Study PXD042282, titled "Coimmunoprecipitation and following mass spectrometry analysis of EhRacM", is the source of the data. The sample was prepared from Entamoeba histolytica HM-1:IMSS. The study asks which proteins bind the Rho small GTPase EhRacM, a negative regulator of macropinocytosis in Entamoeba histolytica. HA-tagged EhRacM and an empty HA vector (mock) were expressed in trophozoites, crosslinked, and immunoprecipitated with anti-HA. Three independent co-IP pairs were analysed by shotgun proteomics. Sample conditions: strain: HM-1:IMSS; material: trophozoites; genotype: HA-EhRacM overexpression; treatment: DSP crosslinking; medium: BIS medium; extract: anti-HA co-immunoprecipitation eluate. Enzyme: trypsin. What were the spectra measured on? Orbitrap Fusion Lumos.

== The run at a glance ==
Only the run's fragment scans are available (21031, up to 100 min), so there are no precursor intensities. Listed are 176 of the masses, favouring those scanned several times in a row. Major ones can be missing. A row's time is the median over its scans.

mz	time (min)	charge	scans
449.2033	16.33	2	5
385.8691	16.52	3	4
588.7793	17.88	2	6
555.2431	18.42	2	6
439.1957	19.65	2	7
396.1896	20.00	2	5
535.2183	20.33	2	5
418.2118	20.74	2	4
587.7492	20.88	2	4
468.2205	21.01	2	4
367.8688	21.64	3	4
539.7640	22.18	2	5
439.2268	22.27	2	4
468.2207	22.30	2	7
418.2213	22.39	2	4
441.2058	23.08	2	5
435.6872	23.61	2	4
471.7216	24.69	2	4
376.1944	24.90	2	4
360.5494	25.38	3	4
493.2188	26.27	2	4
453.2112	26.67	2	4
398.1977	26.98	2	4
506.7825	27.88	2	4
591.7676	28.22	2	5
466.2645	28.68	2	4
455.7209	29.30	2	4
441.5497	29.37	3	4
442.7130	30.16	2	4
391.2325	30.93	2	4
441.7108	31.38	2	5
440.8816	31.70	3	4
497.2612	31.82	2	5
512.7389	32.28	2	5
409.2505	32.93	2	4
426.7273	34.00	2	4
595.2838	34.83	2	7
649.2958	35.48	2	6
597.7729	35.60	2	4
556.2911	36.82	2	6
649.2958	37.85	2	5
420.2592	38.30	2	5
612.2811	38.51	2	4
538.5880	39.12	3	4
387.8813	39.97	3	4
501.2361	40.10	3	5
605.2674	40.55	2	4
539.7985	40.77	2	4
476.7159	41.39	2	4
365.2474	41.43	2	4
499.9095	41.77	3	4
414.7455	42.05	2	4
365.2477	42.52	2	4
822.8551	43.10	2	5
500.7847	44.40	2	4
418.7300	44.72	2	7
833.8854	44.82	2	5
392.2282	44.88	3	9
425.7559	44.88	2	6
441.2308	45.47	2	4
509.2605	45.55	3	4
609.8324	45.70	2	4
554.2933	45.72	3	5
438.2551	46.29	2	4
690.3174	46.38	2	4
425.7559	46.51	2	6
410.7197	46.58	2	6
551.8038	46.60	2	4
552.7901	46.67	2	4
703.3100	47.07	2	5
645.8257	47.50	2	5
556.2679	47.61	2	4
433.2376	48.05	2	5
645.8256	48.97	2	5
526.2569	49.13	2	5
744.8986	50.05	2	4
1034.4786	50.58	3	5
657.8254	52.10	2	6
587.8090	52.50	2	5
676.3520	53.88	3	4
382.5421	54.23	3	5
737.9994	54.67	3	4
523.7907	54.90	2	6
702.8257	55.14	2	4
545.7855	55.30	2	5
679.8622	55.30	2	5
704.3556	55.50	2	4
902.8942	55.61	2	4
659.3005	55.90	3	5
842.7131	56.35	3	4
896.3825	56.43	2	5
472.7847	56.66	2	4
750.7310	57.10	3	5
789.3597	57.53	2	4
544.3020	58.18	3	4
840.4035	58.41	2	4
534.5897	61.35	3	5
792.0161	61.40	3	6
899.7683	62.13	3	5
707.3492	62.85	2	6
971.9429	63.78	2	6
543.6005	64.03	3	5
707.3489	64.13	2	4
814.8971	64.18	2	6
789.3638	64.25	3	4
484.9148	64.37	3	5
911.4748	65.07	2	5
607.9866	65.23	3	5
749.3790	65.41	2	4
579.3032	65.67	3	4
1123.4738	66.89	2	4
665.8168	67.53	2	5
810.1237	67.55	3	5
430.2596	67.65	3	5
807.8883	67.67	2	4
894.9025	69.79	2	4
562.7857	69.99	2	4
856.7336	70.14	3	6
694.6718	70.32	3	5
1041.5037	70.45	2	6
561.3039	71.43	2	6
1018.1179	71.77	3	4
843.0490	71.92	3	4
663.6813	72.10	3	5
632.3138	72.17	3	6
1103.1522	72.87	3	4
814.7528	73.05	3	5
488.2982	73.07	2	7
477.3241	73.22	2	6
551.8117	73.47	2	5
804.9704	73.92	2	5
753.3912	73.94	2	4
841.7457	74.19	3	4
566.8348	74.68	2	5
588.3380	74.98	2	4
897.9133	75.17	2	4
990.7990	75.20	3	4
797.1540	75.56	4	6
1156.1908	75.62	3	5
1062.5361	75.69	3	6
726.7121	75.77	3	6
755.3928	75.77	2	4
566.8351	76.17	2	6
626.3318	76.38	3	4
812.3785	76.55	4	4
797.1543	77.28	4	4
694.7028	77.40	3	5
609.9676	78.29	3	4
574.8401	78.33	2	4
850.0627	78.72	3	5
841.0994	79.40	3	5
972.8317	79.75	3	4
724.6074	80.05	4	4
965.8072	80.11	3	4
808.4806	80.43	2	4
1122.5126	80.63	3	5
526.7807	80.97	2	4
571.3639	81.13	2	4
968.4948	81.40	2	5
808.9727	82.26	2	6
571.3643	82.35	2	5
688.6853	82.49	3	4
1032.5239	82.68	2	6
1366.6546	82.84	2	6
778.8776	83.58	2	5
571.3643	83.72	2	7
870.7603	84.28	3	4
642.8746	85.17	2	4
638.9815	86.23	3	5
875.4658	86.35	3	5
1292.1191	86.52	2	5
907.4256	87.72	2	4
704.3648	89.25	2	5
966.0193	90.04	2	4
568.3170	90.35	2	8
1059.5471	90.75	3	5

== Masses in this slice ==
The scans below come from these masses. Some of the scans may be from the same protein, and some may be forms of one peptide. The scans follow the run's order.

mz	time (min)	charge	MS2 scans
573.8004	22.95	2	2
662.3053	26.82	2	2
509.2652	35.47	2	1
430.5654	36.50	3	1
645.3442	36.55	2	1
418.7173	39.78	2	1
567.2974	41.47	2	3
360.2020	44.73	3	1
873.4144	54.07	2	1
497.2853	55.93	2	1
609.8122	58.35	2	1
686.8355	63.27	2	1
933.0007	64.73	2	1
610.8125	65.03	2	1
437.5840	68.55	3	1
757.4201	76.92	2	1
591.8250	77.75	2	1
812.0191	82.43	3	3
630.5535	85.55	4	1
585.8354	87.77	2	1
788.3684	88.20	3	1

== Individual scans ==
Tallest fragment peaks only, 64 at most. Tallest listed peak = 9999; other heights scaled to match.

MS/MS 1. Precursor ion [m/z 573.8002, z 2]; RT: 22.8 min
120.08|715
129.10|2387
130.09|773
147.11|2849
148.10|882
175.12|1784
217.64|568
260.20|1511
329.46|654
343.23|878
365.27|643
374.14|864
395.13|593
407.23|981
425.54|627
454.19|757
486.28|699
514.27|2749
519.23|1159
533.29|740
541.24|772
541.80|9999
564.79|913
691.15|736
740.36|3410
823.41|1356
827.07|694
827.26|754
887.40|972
Possible peptides:
1. RGGAATPEM[+15.9949]LK | moderate, 80%
2. other | very low, 20%
From: Calcium-regulated actin-bundling protein C-terminal domain-containing protein (EHI_103860, C4LVM8), if the peptide is right
Ions assigned: {"129.10": "y1-H2O+", "130.09": "y1-NH3+", "147.11": "y1+", "260.20": "y2+", "343.23": "y3-CH4SO+", "374.14": "internal-PEM[+15.9949]", "407.23": "y3+", "486.28": "a6+", "514.27": "b6+", "541.80": "precursor-CH4SO++", "564.79": "precursor-H2O++", "740.36": "b8+", "823.41": "b9-CH4SO+", "887.40": "b9+"}

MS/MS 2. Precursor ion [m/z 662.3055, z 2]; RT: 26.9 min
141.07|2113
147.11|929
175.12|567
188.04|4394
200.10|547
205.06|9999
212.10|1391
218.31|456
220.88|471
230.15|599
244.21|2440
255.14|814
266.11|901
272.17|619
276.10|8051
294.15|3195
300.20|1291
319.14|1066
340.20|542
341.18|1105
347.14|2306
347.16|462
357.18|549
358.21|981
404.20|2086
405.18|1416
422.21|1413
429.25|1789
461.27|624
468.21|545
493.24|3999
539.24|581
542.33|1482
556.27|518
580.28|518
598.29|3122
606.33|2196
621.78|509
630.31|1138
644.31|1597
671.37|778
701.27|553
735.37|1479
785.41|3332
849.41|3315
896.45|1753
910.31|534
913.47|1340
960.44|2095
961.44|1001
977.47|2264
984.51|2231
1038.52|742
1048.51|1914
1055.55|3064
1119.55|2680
Possible peptides:
1. GM[+15.9949]AAQNELAQM[+15.9949]K | very high, 99%
From: Calcium-regulated actin-bundling protein C-terminal domain-containing protein (EHI_103860, C4LVM8)
Ions assigned: {"141.07": "b2-CH4SO+", "147.11": "y1+", "200.10": "internal-AQ", "205.06": "b2+", "212.10": "b3-CH4SO+", "230.15": "y2-CH4SO+", "276.10": "b3+", "294.15": "y2+", "319.14": "a4+", "347.14": "b4+", "357.18": "internal-NEL", "358.21": "y3-CH4SO+", "404.20": "y3-H2O+", "405.18": "y3-NH3+", "422.21": "y3+", "429.25": "y4-CH4SO+", "493.24": "y4+", "542.33": "y5-CH4SO+", "606.33": "y5+", "630.31": "precursor-CH4SO++", "671.37": "y6-CH4SO+", "735.37": "y6+", "785.41": "y7-CH4SO+", "849.41": "y7+", "913.47": "y8-CH4SO+", "960.44": "y8-NH3+", "977.47": "y8+", "984.51": "y9-CH4SO+", "1048.51": "y9+", "1055.55": "y10-CH4SO+", "1119.55": "y10+"}

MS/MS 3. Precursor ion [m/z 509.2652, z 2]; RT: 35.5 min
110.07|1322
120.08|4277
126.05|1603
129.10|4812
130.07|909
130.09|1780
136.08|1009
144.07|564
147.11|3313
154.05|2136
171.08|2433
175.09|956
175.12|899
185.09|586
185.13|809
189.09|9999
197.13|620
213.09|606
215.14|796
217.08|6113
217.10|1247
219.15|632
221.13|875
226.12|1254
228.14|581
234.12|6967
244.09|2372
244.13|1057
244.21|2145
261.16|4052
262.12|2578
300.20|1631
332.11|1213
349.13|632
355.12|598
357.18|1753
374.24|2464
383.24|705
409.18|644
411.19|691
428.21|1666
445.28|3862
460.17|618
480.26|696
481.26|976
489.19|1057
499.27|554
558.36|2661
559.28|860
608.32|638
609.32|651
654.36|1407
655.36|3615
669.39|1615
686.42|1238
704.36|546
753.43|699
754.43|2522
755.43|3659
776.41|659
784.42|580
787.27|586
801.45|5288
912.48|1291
Possible peptides:
1. SEDQLALNK | very high, 99%
From: Calcium-regulated actin-bundling protein C-terminal domain-containing protein (EHI_103860, C4LVM8)
Ions assigned: {"129.10": "y1-H2O+", "130.09": "y1-NH3+", "147.11": "y1+", "185.13": "internal-LA", "189.09": "a2+", "217.08": "b2+", "228.14": "internal-LN", "244.09": "internal-DQ", "244.13": "y2-NH3+", "261.16": "y2+", "332.11": "b3+", "357.18": "internal-DQL", "374.24": "y3+", "428.21": "internal-DQLA", "445.28": "y4+", "460.17": "b4+", "558.36": "y5+", "669.39": "y6-NH3+", "686.42": "y6+", "784.42": "y7-NH3+", "801.45": "y7+", "912.48": "y8-H2O+"}

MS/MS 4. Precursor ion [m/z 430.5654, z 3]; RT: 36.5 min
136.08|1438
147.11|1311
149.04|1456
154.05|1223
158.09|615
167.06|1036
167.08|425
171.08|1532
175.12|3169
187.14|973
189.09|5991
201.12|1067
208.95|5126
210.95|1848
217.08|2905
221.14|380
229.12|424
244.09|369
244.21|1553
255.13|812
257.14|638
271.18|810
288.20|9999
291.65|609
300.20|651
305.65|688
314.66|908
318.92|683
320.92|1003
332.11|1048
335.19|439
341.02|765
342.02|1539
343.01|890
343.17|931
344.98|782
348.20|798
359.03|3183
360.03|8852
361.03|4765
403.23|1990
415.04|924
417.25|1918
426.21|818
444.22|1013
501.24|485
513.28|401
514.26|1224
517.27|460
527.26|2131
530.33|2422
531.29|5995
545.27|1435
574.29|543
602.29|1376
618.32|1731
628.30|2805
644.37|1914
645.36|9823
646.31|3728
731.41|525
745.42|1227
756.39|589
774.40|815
Possible peptides:
1. RGETTTIQDLR | very high, 99%
From: Calcium-regulated actin-bundling protein C-terminal domain-containing protein (EHI_103860, C4LVM8)
Ions assigned: {"158.09": "y1-NH3+", "175.12": "y1+", "257.14": "y4-H2O++", "271.18": "y2-NH3+", "288.20": "y2+", "314.66": "b6-H2O++", "343.17": "b3+", "403.23": "y3+", "426.21": "b4-H2O+", "444.22": "b4+", "513.28": "y4-H2O+", "514.26": "y4-NH3+", "517.27": "a5+", "527.26": "b5-H2O+", "531.29": "y4+", "545.27": "b5+", "618.32": "a6+", "628.30": "b6-H2O+", "644.37": "y5+", "646.31": "b6+", "745.42": "y6+"}
Likely also present: SEDIEIR [z=2] - b2+ 217.08, b3+ 332.11, y3+ 417.25, y4+ 530.33, y5+ 645.36, y6+ 774.40

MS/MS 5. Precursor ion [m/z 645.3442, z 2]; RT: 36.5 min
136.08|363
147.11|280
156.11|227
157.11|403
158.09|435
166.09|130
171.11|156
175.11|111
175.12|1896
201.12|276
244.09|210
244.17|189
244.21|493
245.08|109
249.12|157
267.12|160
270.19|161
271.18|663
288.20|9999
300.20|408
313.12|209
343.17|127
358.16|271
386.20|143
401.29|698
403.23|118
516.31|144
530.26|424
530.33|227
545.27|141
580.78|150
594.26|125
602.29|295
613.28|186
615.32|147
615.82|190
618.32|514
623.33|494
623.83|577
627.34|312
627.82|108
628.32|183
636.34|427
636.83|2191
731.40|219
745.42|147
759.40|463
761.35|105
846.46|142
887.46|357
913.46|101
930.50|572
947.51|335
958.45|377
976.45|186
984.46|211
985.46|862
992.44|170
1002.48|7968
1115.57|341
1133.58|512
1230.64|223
Same neutral mass as scan 4, at another charge and at about the same time. The peaks in common include scan 4's b3+, b5+, y1+, y2+, y3+ and y6+.
Possible peptides:
1. RGETTTIQDLR | very high, 99%
From: Calcium-regulated actin-bundling protein C-terminal domain-containing protein (EHI_103860, C4LVM8)
Ions assigned: {"157.11": "y1-H2O+", "158.09": "y1-NH3+", "175.12": "y1+", "244.09": "internal-QD", "270.19": "y2-H2O+", "271.18": "y2-NH3+", "288.20": "y2+", "343.17": "b3+", "386.20": "y3-NH3+", "403.23": "y3+", "545.27": "b5+", "627.34": "y5-NH3+", "636.34": "precursor-H2O++", "636.83": "precursor-NH3++", "731.40": "a7+", "745.42": "y6+", "759.40": "b7+", "846.46": "y7+", "887.46": "b8+", "930.50": "y8-NH3+", "947.51": "y8+", "984.46": "b9-H2O+", "985.46": "b9-NH3+", "1002.48": "b9+", "1115.57": "b10+", "1133.58": "y10+"}

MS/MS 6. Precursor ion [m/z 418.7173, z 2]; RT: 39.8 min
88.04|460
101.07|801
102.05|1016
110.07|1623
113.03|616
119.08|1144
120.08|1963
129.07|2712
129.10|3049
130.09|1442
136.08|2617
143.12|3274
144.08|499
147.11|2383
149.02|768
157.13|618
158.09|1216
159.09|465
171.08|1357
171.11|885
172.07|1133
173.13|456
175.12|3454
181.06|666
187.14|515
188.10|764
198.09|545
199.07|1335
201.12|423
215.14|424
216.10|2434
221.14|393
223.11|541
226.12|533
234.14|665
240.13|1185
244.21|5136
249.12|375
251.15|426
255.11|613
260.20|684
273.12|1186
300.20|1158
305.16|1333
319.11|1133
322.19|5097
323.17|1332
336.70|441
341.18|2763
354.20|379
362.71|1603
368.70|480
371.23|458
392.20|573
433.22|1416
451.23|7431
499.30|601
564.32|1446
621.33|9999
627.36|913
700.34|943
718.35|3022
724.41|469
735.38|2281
Possible peptides:
1. TNGIEFR | very high, 99%
From: Calcium-regulated actin-bundling protein C-terminal domain-containing protein (EHI_103860, C4LVM8)
Ions assigned: {"102.05": "imm. E", "120.08": "imm. F", "143.12": "internal-GI-CO", "144.08": "internal-NG-CO", "158.09": "y1-NH3+", "171.11": "internal-GI", "172.07": "internal-NG", "175.12": "y1+", "188.10": "a2+", "198.09": "b2-H2O+", "199.07": "b2-NH3+", "216.10": "b2+", "255.11": "b3-H2O+", "273.12": "b3+", "305.16": "y2-NH3+", "322.19": "y2+", "433.22": "y3-H2O+", "451.23": "y3+", "564.32": "y4+", "621.33": "y5+", "718.35": "y6-NH3+", "735.38": "y6+"}

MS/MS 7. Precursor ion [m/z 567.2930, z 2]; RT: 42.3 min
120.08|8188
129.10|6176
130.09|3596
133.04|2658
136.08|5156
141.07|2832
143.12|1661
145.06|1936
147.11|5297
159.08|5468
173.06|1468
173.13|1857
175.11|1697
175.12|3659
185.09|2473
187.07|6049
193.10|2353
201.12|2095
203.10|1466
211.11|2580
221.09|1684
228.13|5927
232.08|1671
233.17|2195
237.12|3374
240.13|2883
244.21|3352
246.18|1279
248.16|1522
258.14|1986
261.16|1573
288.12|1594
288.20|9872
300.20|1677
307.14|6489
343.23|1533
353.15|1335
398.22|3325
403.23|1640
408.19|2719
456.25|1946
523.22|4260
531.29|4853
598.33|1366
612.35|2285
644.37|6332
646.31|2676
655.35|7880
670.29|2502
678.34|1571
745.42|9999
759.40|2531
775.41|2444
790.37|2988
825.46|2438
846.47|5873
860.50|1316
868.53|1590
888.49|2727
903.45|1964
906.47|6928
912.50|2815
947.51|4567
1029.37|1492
Relative to scan 5, this peptide measures about 156.10 Da lighter. Shared peaks include that scan's y1+, y2+, y3+, y6+, y7+ and y8+. Moved by the same mass: that scan's b3+ to 187.07 (b2+ here).
Possible peptides:
1. GETTTIQDLR | very high, 99%
From: Calcium-regulated actin-bundling protein C-terminal domain-containing protein (EHI_103860, C4LVM8)
Ions assigned: {"159.08": "a2+", "175.12": "y1+", "187.07": "b2+", "288.12": "b3+", "288.20": "y2+", "403.23": "y3+", "531.29": "y4+", "644.37": "y5+", "745.42": "y6+", "846.47": "y7+", "947.51": "y8+"}

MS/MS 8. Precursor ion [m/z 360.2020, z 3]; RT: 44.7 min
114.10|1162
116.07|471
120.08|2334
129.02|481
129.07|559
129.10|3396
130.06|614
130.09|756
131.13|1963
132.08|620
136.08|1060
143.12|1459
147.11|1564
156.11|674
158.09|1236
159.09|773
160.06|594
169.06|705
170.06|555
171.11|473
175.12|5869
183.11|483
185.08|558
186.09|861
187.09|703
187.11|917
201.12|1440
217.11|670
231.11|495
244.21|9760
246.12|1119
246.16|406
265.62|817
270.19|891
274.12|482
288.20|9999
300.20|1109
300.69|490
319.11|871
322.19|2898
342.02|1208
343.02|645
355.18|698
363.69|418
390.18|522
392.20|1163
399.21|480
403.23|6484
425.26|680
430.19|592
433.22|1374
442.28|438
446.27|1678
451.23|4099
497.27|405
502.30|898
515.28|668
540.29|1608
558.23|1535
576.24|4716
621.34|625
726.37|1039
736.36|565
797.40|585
Against scan 6, the neutral mass is about 242.16 Da heavier. The peaks in common include that scan's y1+, y2+, y3+ and y5+. Shifted by that mass: scan 6's b3+ to 515.28 (b5+ here).
Possible peptides:
1. LKTN[+0.9840]GIEFR | very high, 98%
From: Calcium-regulated actin-bundling protein C-terminal domain-containing protein (EHI_103860, C4LVM8)
Ions assigned: {"120.08": "imm. F", "158.09": "y1-NH3+", "175.12": "y1+", "217.11": "y3-H2O++", "246.12": "y6+++", "322.19": "y2+", "433.22": "y3-H2O+", "451.23": "y3+", "497.27": "b5-H2O+", "515.28": "b5+", "621.34": "y5+", "736.36": "y6+"}

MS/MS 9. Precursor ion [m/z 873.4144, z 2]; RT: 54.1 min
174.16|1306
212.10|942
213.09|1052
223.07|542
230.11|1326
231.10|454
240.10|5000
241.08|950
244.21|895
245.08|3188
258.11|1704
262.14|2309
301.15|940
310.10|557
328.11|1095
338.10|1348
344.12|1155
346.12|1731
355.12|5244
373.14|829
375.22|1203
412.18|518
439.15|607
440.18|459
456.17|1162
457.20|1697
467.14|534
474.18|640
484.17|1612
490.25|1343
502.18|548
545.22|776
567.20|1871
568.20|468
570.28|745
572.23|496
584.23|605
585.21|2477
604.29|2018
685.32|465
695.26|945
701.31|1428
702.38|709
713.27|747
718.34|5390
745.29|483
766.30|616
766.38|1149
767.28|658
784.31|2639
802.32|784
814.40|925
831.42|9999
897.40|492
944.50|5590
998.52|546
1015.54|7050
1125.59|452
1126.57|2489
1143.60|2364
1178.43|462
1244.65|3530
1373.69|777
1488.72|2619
Possible peptides:
1. EQDETQAILNNDIDK | very high, 99%
From: Longin-type vesicle-associated membrane protein, putative (EHI_170040, A0A8U0WPP3)
Ions assigned: {"213.09": "internal-ET-H2O", "230.11": "a2+", "231.10": "internal-ET", "240.10": "b2-H2O+", "241.08": "b2-NH3+", "245.08": "internal-DE", "258.11": "b2+", "262.14": "y2+", "301.15": "internal-TQA", "328.11": "internal-DET-H2O", "344.12": "internal-NND", "346.12": "internal-DET", "355.12": "b3-H2O+", "373.14": "b3+", "375.22": "y3+", "457.20": "internal-LNND", "474.18": "a4+", "484.17": "b4-H2O+", "490.25": "y4+", "502.18": "b4+", "585.21": "b5-H2O+", "604.29": "y5+", "701.31": "y6-NH3+", "713.27": "b6-H2O+", "718.34": "y6+", "784.31": "b7-H2O+", "802.32": "b7+", "814.40": "y7-NH3+", "831.42": "y7+", "897.40": "b8-H2O+", "944.50": "y8+", "998.52": "y9-NH3+", "1015.54": "y9+", "1125.59": "y10-H2O+", "1126.57": "y10-NH3+", "1143.60": "y10+", "1244.65": "y11+", "1373.69": "y12+", "1488.72": "y13+"}

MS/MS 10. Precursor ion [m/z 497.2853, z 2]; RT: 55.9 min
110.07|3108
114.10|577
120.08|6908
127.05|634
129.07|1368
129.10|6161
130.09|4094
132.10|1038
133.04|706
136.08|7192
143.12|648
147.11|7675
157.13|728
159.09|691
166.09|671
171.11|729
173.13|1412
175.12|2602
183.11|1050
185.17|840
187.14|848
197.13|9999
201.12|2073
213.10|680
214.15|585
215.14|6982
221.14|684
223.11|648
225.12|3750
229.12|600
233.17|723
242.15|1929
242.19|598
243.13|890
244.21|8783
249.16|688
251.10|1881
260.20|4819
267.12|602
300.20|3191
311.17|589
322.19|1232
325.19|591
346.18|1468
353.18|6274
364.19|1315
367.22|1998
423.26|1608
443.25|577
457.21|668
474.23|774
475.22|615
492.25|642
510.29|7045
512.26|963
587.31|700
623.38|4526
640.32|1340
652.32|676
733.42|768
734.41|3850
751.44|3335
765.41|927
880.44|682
Possible peptides:
1. ELQISYIK | very high, 99%
From: Uncharacterized protein (EHI_007490, C4LYC1)
Ions assigned: {"129.10": "y1-H2O+", "130.09": "y1-NH3+", "136.08": "imm. Y", "147.11": "y1+", "173.13": "internal-IS-CO", "183.11": "internal-IS-H2O", "201.12": "internal-IS", "214.15": "internal-LQ-CO", "215.14": "a2+", "223.11": "internal-SY-CO", "225.12": "b2-H2O+", "242.15": "internal-LQ", "242.19": "y2-H2O+", "243.13": "b2+", "251.10": "internal-SY", "260.20": "y2+", "346.18": "internal-ISY-H2O", "353.18": "b3-H2O+", "364.19": "internal-ISY", "367.22": "y6-H2O++", "423.26": "y3+", "492.25": "internal-QISY", "510.29": "y4+", "623.38": "y5+", "733.42": "y6-H2O+", "734.41": "y6-NH3+", "751.44": "y6+"}

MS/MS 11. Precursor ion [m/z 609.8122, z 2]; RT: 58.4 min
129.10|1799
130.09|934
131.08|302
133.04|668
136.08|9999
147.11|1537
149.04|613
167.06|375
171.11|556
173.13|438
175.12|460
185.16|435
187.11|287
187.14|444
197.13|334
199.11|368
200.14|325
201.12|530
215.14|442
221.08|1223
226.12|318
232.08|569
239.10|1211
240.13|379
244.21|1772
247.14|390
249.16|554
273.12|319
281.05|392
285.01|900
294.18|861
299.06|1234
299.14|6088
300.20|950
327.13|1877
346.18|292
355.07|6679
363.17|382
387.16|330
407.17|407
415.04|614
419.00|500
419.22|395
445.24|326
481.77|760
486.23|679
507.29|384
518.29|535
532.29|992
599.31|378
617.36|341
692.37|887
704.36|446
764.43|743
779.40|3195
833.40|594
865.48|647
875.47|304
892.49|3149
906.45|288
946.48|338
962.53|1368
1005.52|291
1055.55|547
Possible peptides:
1. YYLSGQNVFK | very high, 99%
From: Uncharacterized protein (EHI_007490, C4LYC1)
Ions assigned: {"129.10": "y1-H2O+", "130.09": "y1-NH3+", "136.08": "imm. Y", "147.11": "y1+", "173.13": "internal-LS-CO", "201.12": "internal-LS", "247.14": "internal-VF", "273.12": "internal-SGQ", "294.18": "y2+", "299.14": "a2+", "327.13": "b2+", "387.16": "internal-SGQN", "507.29": "y4+", "692.37": "y6+", "779.40": "y7+", "875.47": "y8-NH3+", "892.49": "y8+", "1055.55": "y9+"}

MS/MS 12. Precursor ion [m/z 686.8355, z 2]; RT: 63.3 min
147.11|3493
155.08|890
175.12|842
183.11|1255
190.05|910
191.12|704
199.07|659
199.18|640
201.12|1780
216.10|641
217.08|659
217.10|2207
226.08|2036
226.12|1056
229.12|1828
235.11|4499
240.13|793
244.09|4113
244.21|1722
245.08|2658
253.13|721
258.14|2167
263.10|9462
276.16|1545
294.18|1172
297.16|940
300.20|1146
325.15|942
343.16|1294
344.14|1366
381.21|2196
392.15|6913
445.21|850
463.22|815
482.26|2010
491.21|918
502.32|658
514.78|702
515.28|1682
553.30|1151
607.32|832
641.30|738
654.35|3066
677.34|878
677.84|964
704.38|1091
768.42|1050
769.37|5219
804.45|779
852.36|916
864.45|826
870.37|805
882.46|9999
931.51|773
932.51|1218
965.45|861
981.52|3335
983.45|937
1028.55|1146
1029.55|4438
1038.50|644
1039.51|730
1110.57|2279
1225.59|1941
Possible peptides:
1. FDEVLDTATSFK | very high, 99%
From: Calcium-regulated actin-bundling protein C-terminal domain-containing protein (EHI_103860, C4LVM8)
Ions assigned: {"147.11": "y1+", "199.07": "internal-DT-H2O", "201.12": "internal-EV-CO", "217.08": "internal-DT", "229.12": "internal-EV", "235.11": "a2+", "245.08": "internal-DE", "263.10": "b2+", "294.18": "y2+", "344.14": "internal-DEV", "381.21": "y3+", "392.15": "b3+", "463.22": "a4+", "482.26": "y4+", "491.21": "b4+", "553.30": "y5+", "654.35": "y6+", "769.37": "y7+", "864.45": "y8-H2O+", "882.46": "y8+", "981.52": "y9+", "1110.57": "y10+", "1225.59": "y11+"}

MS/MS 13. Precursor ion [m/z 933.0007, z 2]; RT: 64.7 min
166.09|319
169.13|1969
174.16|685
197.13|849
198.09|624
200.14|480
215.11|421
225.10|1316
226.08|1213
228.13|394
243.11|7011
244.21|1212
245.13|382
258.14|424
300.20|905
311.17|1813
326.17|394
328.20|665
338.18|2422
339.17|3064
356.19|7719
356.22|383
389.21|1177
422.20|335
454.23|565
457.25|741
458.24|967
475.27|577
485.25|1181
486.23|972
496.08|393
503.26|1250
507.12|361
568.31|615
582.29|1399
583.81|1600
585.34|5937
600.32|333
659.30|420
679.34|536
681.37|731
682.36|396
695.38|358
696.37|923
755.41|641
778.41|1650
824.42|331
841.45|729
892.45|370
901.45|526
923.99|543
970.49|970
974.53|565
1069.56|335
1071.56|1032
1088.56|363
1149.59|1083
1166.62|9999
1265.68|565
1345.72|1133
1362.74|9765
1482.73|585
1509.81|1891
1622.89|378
Possible peptides:
1. QNLFPVPVEQQPVNQK | very high, 99%
From: Uncharacterized protein (EHI_007490, C4LYC1)
Ions assigned: {"169.13": "internal-PV-CO", "197.13": "internal-PV", "200.14": "internal-NL-CO", "215.11": "a2+", "225.10": "b2-H2O+", "226.08": "b2-NH3+", "228.13": "internal-NL", "243.11": "b2+", "245.13": "internal-FP", "258.14": "y2-NH3+", "311.17": "internal-PVN", "326.17": "internal-PVE", "328.20": "a3+", "338.18": "b3-H2O+", "339.17": "b3-NH3+", "356.19": "b3+", "389.21": "y3+", "454.23": "internal-PVEQ", "475.27": "a4+", "485.25": "b4-H2O+", "486.23": "b4-NH3+", "503.26": "b4+", "568.31": "y5-NH3+", "582.29": "internal-PVEQQ", "583.81": "y10++", "585.34": "y5+", "600.32": "b5+", "679.34": "internal-PVEQQP", "681.37": "b6-H2O+", "682.36": "b6-NH3+", "696.37": "y6-NH3+", "755.41": "y13++", "824.42": "y7-NH3+", "841.45": "y7+", "923.99": "precursor-H2O++", "970.49": "y8+", "1069.56": "y9+", "1149.59": "y10-NH3+", "1166.62": "y10+", "1265.68": "y11+", "1345.72": "y12-NH3+", "1362.74": "y12+", "1509.81": "y13+", "1622.89": "y14+"}

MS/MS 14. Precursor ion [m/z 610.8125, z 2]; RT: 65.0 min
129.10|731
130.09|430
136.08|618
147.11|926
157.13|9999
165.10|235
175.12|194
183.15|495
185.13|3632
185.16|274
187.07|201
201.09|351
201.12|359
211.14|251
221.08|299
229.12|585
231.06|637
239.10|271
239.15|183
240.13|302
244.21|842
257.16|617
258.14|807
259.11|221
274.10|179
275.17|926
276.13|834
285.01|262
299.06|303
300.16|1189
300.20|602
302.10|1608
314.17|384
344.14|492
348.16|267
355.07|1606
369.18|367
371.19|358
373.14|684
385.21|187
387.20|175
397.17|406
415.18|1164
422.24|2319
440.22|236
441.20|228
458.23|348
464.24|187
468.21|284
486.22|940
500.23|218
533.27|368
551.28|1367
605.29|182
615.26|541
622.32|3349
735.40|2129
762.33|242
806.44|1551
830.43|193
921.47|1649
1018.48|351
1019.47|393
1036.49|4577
Possible peptides:
1. ALDDALAEFQK | very high, 99%
From: Calcium-regulated actin-bundling protein C-terminal domain-containing protein (EHI_103860, C4LVM8)
Ions assigned: {"129.10": "y1-H2O+", "130.09": "y1-NH3+", "147.11": "y1+", "157.13": "a2+", "185.13": "b2+", "187.07": "internal-DA", "201.09": "internal-AE", "201.12": "internal-LD-CO", "229.12": "internal-LD", "231.06": "internal-DD", "257.16": "y2-H2O+", "258.14": "y2-NH3+", "275.17": "y2+", "276.13": "internal-FQ", "300.16": "b3+", "302.10": "internal-DDA", "314.17": "internal-LAE", "344.14": "internal-LDD", "348.16": "internal-AEF", "371.19": "internal-DALA", "385.21": "internal-ALAE", "397.17": "b4-H2O+", "415.18": "b4+", "422.24": "y3+", "458.23": "a5+", "468.21": "b5-H2O+", "486.22": "b5+", "533.27": "y4-H2O+", "551.28": "y4+", "605.29": "y5-NH3+", "622.32": "y5+", "735.40": "y6+", "806.44": "y7+", "921.47": "y8+", "1018.48": "y9-H2O+", "1019.47": "y9-NH3+", "1036.49": "y9+"}

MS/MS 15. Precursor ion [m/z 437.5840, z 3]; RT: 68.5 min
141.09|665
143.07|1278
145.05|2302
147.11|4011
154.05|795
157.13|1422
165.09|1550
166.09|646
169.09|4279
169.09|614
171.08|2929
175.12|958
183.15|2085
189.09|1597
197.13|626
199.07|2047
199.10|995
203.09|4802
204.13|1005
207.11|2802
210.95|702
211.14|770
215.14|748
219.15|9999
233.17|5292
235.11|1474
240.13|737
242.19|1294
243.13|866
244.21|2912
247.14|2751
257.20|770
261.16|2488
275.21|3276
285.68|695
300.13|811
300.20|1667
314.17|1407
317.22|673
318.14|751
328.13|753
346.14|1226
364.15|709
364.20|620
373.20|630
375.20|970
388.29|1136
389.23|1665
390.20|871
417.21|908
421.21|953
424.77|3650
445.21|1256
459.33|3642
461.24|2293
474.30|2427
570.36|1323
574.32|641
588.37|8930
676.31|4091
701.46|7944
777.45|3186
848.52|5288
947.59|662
Possible peptides:
1. ESFVFLEAIKK | very high, 99%
From: Longin-type vesicle-associated membrane protein, putative (EHI_170040, A0A8U0WPP3)
Ions assigned: {"147.11": "y1+", "189.09": "a2+", "199.07": "b2-H2O+", "257.20": "y2-H2O+", "275.21": "y2+", "285.68": "y5-H2O++", "314.17": "internal-LEA", "346.14": "b3-H2O+", "364.15": "b3+", "388.29": "y3+", "390.20": "internal-FLE", "424.77": "y7++", "445.21": "b4-H2O+", "459.33": "y4+", "461.24": "internal-FLEA", "474.30": "y8++", "570.36": "y5-H2O+", "588.37": "y5+", "701.46": "y6+", "848.52": "y7+", "947.59": "y8+"}

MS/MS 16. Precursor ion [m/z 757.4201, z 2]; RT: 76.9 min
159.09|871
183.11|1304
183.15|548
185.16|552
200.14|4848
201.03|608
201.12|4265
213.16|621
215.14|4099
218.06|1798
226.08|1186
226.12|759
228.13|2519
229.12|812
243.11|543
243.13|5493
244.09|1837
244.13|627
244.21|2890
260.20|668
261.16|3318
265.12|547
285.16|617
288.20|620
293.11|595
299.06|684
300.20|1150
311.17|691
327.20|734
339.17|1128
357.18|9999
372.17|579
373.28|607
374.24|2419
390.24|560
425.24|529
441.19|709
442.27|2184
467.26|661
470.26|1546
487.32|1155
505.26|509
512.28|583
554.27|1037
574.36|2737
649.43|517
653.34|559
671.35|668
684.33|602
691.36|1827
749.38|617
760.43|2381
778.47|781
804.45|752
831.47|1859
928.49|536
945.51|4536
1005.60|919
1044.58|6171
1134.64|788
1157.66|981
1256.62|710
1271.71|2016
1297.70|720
Possible peptides:
1. IENIVNAWSIINK | very high, 99%
From: Uncharacterized protein (EHI_007490, C4LYC1)
Ions assigned: {"159.09": "imm. W", "183.11": "internal-SI-H2O", "185.16": "internal-IV-CO", "200.14": "internal-NI-CO", "201.12": "internal-SI", "213.16": "internal-IV", "215.14": "a2+", "226.08": "internal-EN-H2O", "228.13": "internal-NI", "243.13": "b2+", "244.09": "internal-EN", "244.13": "y2-NH3+", "261.16": "y2+", "285.16": "internal-VNA", "327.20": "internal-NIV", "339.17": "b3-H2O+", "357.18": "b3+", "372.17": "internal-NAW", "374.24": "y3+", "442.27": "a4+", "470.26": "b4+", "487.32": "y4+", "574.36": "y5+", "760.43": "y6+", "831.47": "y7+", "928.49": "y8-NH3+", "945.51": "y8+", "1044.58": "y9+", "1157.66": "y10+", "1271.71": "y11+"}

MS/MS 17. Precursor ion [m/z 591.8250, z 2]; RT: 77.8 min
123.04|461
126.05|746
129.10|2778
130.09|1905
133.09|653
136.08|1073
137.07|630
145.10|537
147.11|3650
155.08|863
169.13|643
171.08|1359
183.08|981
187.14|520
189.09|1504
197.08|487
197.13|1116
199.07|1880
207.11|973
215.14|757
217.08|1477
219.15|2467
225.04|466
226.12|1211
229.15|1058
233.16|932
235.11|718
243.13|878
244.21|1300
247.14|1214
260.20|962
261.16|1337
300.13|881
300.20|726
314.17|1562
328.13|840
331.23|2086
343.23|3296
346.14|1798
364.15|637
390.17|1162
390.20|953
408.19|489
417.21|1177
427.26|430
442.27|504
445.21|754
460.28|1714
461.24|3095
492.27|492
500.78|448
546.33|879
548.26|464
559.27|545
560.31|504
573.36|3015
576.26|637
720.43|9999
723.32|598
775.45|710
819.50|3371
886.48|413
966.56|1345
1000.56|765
Compared with scan 15, this peptide measures about 128.09 Da lighter. Recurring here: that scan's b3+ and y1+. Moved by the same mass: scan 15's y3+ to 260.20 (y2+ here), y4+ to 331.23 (y3+ here), y5+ to 460.28 (y4+ here), y6+ to 573.36 (y5+ here), y7+ to 720.43 (y6+ here).
Possible peptides:
1. ESFVFLEAIK | very high, 99%
From: Longin-type vesicle-associated membrane protein, putative (EHI_170040, A0A8U0WPP3)
Ions assigned: {"129.10": "y1-H2O+", "130.09": "y1-NH3+", "147.11": "y1+", "189.09": "a2+", "199.07": "b2-H2O+", "207.11": "internal-SF-CO", "215.14": "internal-LE-CO", "217.08": "b2+", "219.15": "internal-FV-CO", "233.16": "internal-FL-CO", "235.11": "internal-SF", "243.13": "internal-LE", "247.14": "internal-FV", "260.20": "y2+", "261.16": "internal-FL", "314.17": "internal-LEA", "331.23": "y3+", "346.14": "b3-H2O+", "364.15": "b3+", "390.20": "internal-FLE", "427.26": "internal-LEAI", "442.27": "y4-H2O+", "445.21": "b4-H2O+", "460.28": "y4+", "461.24": "internal-FLEA", "573.36": "y5+", "720.43": "y6+", "819.50": "y7+", "966.56": "y8+"}

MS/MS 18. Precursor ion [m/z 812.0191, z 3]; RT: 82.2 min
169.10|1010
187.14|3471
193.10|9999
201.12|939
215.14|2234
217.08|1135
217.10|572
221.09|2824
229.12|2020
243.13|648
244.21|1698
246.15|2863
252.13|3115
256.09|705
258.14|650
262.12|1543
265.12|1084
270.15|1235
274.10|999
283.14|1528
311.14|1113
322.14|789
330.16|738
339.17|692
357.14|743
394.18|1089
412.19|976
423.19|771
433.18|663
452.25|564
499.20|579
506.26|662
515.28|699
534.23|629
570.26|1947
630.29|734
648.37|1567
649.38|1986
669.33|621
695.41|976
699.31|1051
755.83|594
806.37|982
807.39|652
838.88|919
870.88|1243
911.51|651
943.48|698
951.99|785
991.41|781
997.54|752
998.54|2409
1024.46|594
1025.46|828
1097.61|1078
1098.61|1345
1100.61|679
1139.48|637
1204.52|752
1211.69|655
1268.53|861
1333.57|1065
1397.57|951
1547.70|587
Possible peptides:
1. GYTDGTVETLEEDAM[+15.9949]HVFM[+15.9949]EK | very high, 99%
From: Calcium-regulated actin-bundling protein C-terminal domain-containing protein (EHI_103860, C4LVM8)
Ions assigned: {"193.10": "a2+", "221.09": "b2+", "256.09": "internal-TDG-H2O", "258.14": "y2-H2O+", "274.10": "internal-TDG", "322.14": "b3+", "330.16": "internal-TVE", "394.18": "internal-VFM[+15.9949]", "423.19": "y3+", "506.26": "y4-CH4SO+", "570.26": "y4+", "669.33": "y5+", "755.83": "y12++", "838.88": "y14-CH4SO++", "870.88": "y14++", "1024.46": "y8+", "1139.48": "y9+", "1268.53": "y10+", "1333.57": "y11-CH4SO+", "1397.57": "y11+", "1547.70": "y13-CH4SO+"}
Likely also present: FYTLVSYVPVASFK [z=2] - b2+ 311.14, b3+ 412.19, y4+ 452.25, y6+ 648.37, y9+ 997.54

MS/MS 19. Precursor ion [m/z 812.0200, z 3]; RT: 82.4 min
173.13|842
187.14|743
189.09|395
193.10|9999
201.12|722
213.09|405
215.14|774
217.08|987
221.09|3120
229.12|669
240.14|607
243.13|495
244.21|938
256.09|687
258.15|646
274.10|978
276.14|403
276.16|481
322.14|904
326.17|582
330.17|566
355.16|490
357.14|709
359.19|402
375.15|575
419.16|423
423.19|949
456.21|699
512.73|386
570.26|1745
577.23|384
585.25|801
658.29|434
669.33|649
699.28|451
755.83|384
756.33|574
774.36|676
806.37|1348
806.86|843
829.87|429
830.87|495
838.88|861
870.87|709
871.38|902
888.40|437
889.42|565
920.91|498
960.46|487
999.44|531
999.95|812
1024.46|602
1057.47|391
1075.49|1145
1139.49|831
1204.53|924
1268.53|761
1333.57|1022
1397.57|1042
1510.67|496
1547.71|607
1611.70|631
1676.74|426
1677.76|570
Same precursor as scan 18 and at about the same time. Recurring here: that scan's y4+, y5+, y8+, y9+, y10+, y11+, y12++ and y14++.
Possible peptides:
1. GYTDGTVETLEEDAM[+15.9949]HVFM[+15.9949]EK | very high, 99%
From: Calcium-regulated actin-bundling protein C-terminal domain-containing protein (EHI_103860, C4LVM8)
Ions assigned: {"173.13": "internal-TV-CO", "187.14": "internal-TL-CO", "189.09": "internal-TD-CO", "193.10": "a2+", "201.12": "internal-TV", "215.14": "internal-TL", "217.08": "internal-TD", "221.09": "b2+", "229.12": "internal-VE", "243.13": "internal-LE", "256.09": "internal-TDG-H2O", "258.15": "y2-H2O+", "274.10": "internal-TDG", "276.16": "y2+", "322.14": "b3+", "330.17": "internal-TVE", "359.19": "y3-CH4SO+", "375.15": "internal-TDGT", "419.16": "b4-H2O+", "423.19": "y3+", "512.73": "y8++", "570.26": "y4+", "577.23": "b6-H2O+", "669.33": "y5+", "699.28": "y11++", "755.83": "y12++", "756.33": "y12++ 13C", "838.88": "y14-CH4SO++", "870.87": "y14++", "871.38": "y14++ 13C", "960.46": "y8-CH4SO+", "999.44": "y17++", "999.95": "y17++ 13C", "1024.46": "y8+", "1075.49": "y9-CH4SO+", "1139.49": "y9+", "1204.53": "y10-CH4SO+", "1268.53": "y10+", "1333.57": "y11-CH4SO+", "1397.57": "y11+", "1510.67": "y12+", "1547.71": "y13-CH4SO+", "1611.70": "y13+", "1676.74": "y14-CH4SO+"}

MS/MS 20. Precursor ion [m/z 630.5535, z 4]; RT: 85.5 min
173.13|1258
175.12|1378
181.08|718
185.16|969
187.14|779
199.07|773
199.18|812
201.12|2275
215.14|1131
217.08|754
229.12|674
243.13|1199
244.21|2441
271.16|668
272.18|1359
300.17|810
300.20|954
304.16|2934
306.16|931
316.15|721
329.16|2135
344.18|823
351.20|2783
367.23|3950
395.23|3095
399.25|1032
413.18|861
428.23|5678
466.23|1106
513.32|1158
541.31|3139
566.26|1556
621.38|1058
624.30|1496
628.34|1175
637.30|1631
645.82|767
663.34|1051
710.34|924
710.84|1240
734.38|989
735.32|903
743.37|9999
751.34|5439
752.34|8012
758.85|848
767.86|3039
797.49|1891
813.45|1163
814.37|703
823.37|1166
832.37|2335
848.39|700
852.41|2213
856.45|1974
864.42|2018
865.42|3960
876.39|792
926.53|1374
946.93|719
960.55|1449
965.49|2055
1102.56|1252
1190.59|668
Possible peptides:
1. RGDVLSDLEDETSHLVESADGFK | very high, 99%
From: Longin-type vesicle-associated membrane protein, putative (EHI_170040, A0A8U0WPP3)
Ions assigned: {"173.13": "internal-LS-CO", "199.07": "internal-ES-H2O", "201.12": "internal-LS", "215.14": "internal-LE-CO", "217.08": "internal-ES", "229.12": "internal-DL", "243.13": "internal-LE", "271.16": "b5++", "306.16": "b6-NH3++", "316.15": "internal-LSD", "329.16": "b3+", "351.20": "y3+", "428.23": "b4+", "466.23": "y4+", "513.32": "a5+", "541.31": "b5+", "624.30": "y6+", "628.34": "b6+", "645.82": "y12++", "710.34": "y13++", "710.84": "y13++ 13C", "743.37": "b7+", "758.85": "y14-H2O++", "767.86": "y14++", "823.37": "y15-H2O++", "832.37": "y15++", "852.41": "y8+", "856.45": "b8+", "965.49": "y9+", "1102.56": "y10+"}

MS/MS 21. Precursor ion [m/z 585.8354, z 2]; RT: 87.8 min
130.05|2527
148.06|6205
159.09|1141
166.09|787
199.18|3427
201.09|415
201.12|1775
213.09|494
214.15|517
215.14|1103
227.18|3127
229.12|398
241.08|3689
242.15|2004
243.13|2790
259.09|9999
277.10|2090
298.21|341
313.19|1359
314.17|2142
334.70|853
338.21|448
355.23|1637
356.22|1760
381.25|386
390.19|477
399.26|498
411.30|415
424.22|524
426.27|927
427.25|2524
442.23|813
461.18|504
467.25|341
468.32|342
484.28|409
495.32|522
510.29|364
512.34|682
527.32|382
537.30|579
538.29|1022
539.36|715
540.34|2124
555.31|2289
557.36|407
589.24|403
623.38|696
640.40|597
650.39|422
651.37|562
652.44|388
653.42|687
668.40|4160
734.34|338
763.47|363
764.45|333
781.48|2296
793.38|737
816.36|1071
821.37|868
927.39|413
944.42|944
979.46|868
Possible peptides:
1. ILEALQLLEE | very high, 99%
From: Uncharacterized protein (EHI_007490, C4LYC1)
Ions assigned: {"130.05": "y1-H2O+", "148.06": "y1+", "199.18": "a2+", "201.09": "internal-EA", "214.15": "internal-LQ-CO", "215.14": "internal-LE-CO", "227.18": "b2+", "242.15": "internal-LQ", "243.13": "internal-LE", "259.09": "y2-H2O+", "277.10": "y2+", "313.19": "internal-ALQ", "314.17": "internal-LEA", "338.21": "b3-H2O+", "355.23": "internal-LQL", "356.22": "b3+", "390.19": "y3+", "399.26": "a4+", "426.27": "internal-ALQL", "427.25": "b4+", "442.23": "internal-EALQ", "468.32": "internal-LQLL", "484.28": "internal-QLLE", "512.34": "a5+", "540.34": "b5+", "640.40": "a6+", "650.39": "b6-H2O+", "651.37": "b6-NH3+", "668.40": "b6+", "763.47": "b7-H2O+", "764.45": "b7-NH3+", "781.48": "b7+"}

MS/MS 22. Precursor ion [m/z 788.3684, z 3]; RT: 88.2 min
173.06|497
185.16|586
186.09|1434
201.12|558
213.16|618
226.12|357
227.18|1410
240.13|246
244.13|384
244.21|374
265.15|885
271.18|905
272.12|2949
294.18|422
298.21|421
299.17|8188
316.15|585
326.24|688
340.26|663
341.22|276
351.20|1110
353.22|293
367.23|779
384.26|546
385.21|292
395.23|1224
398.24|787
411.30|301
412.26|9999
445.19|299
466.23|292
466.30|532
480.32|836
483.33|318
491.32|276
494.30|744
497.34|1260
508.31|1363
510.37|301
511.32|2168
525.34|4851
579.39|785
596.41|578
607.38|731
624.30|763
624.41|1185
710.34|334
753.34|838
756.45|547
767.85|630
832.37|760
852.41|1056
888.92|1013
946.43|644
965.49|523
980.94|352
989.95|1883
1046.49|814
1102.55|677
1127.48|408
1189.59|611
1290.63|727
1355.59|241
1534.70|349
Against scan 20, the neutral mass is about 156.10 Da lighter. Recurring here: scan 20's y4+, y6+, y8+, y9+, y10+, y13++, y14++ and y15++. Shifted by that mass: scan 20's b3+ to 173.06 (b2+ here), b4+ to 272.12 (b3+ here), b5+ to 385.21 (b4+ here).
Possible peptides:
1. GDVLSDLEDETSHLVESADGFK | very high, 99%
From: Longin-type vesicle-associated membrane protein, putative (EHI_170040, A0A8U0WPP3)
Ions assigned: {"173.06": "b2+", "244.13": "a3+", "272.12": "b3+", "294.18": "y2+", "316.15": "internal-LSD", "351.20": "y3+", "385.21": "b4+", "445.19": "internal-SDLE", "466.23": "y4+", "624.30": "y6+", "710.34": "y13++", "753.34": "y7+", "767.85": "y14++", "832.37": "y15++", "852.41": "y8+", "888.92": "y16++", "946.43": "y17++", "965.49": "y9+", "980.94": "y18-H2O++", "989.95": "y18++", "1046.49": "y19++", "1102.55": "y10+", "1189.59": "y11+", "1290.63": "y12+", "1534.70": "y14+"}

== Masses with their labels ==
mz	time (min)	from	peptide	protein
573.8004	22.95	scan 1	RGGAATPEM[+15.9949]LK (uncertain)	Calcium-regulated actin-bundling protein C-terminal domain-containing protein (C4LVM8), if the peptide is right
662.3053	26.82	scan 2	GM[+15.9949]AAQNELAQM[+15.9949]K	Calcium-regulated actin-bundling protein C-terminal domain-containing protein (C4LVM8)
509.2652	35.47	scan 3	SEDQLALNK	Calcium-regulated actin-bundling protein C-terminal domain-containing protein (C4LVM8)
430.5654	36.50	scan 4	RGETTTIQDLR	Calcium-regulated actin-bundling protein C-terminal domain-containing protein (C4LVM8)
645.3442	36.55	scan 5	RGETTTIQDLR	Calcium-regulated actin-bundling protein C-terminal domain-containing protein (C4LVM8)
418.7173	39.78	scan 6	TNGIEFR	Calcium-regulated actin-bundling protein C-terminal domain-containing protein (C4LVM8)
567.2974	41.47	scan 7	GETTTIQDLR	Calcium-regulated actin-bundling protein C-terminal domain-containing protein (C4LVM8)
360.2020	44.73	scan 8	LKTN[+0.9840]GIEFR	Calcium-regulated actin-bundling protein C-terminal domain-containing protein (C4LVM8)
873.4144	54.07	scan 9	EQDETQAILNNDIDK	Longin-type vesicle-associated membrane protein, putative (A0A8U0WPP3)
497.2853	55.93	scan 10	ELQISYIK	Uncharacterized protein (C4LYC1)
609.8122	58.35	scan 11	YYLSGQNVFK	Uncharacterized protein (C4LYC1)
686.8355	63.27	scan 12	FDEVLDTATSFK	Calcium-regulated actin-bundling protein C-terminal domain-containing protein (C4LVM8)
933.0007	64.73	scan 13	QNLFPVPVEQQPVNQK	Uncharacterized protein (C4LYC1)
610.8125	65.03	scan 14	ALDDALAEFQK	Calcium-regulated actin-bundling protein C-terminal domain-containing protein (C4LVM8)
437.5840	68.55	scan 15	ESFVFLEAIKK	Longin-type vesicle-associated membrane protein, putative (A0A8U0WPP3)
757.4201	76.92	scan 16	IENIVNAWSIINK	Uncharacterized protein (C4LYC1)
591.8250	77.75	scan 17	ESFVFLEAIK	Longin-type vesicle-associated membrane protein, putative (A0A8U0WPP3)
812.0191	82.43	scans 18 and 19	GYTDGTVETLEEDAM[+15.9949]HVFM[+15.9949]EK	Calcium-regulated actin-bundling protein C-terminal domain-containing protein (C4LVM8)
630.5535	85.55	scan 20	RGDVLSDLEDETSHLVESADGFK	Longin-type vesicle-associated membrane protein, putative (A0A8U0WPP3)
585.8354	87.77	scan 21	ILEALQLLEE	Uncharacterized protein (C4LYC1)
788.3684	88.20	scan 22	GDVLSDLEDETSHLVESADGFK	Longin-type vesicle-associated membrane protein, putative (A0A8U0WPP3)

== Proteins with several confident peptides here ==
- Scans 2, 3, 4, 5, 6, 7, 8, 12, 14, 18 and 19: 9 peptides of Calcium-regulated actin-bundling protein C-terminal domain-containing protein (EHI_103860, C4LVM8). These scans cover residues 35-78, 81-89, 124-134 and 160-180 of its 248 residues. Scan 1 may belong here too.
- Scans 9, 15, 17, 20 and 22: 5 peptides of Longin-type vesicle-associated membrane protein, putative (EHI_170040, A0A8U0WPP3). These scans cover residues 78-88, 135-149 and 153-175 of its 230 residues.
- Scans 10, 11, 13, 16 and 21: 5 peptides of Uncharacterized protein (EHI_007490, C4LYC1). These scans cover residues 56-63, 69-78, 186-201, 322-334 and 351-360 of its 360 residues.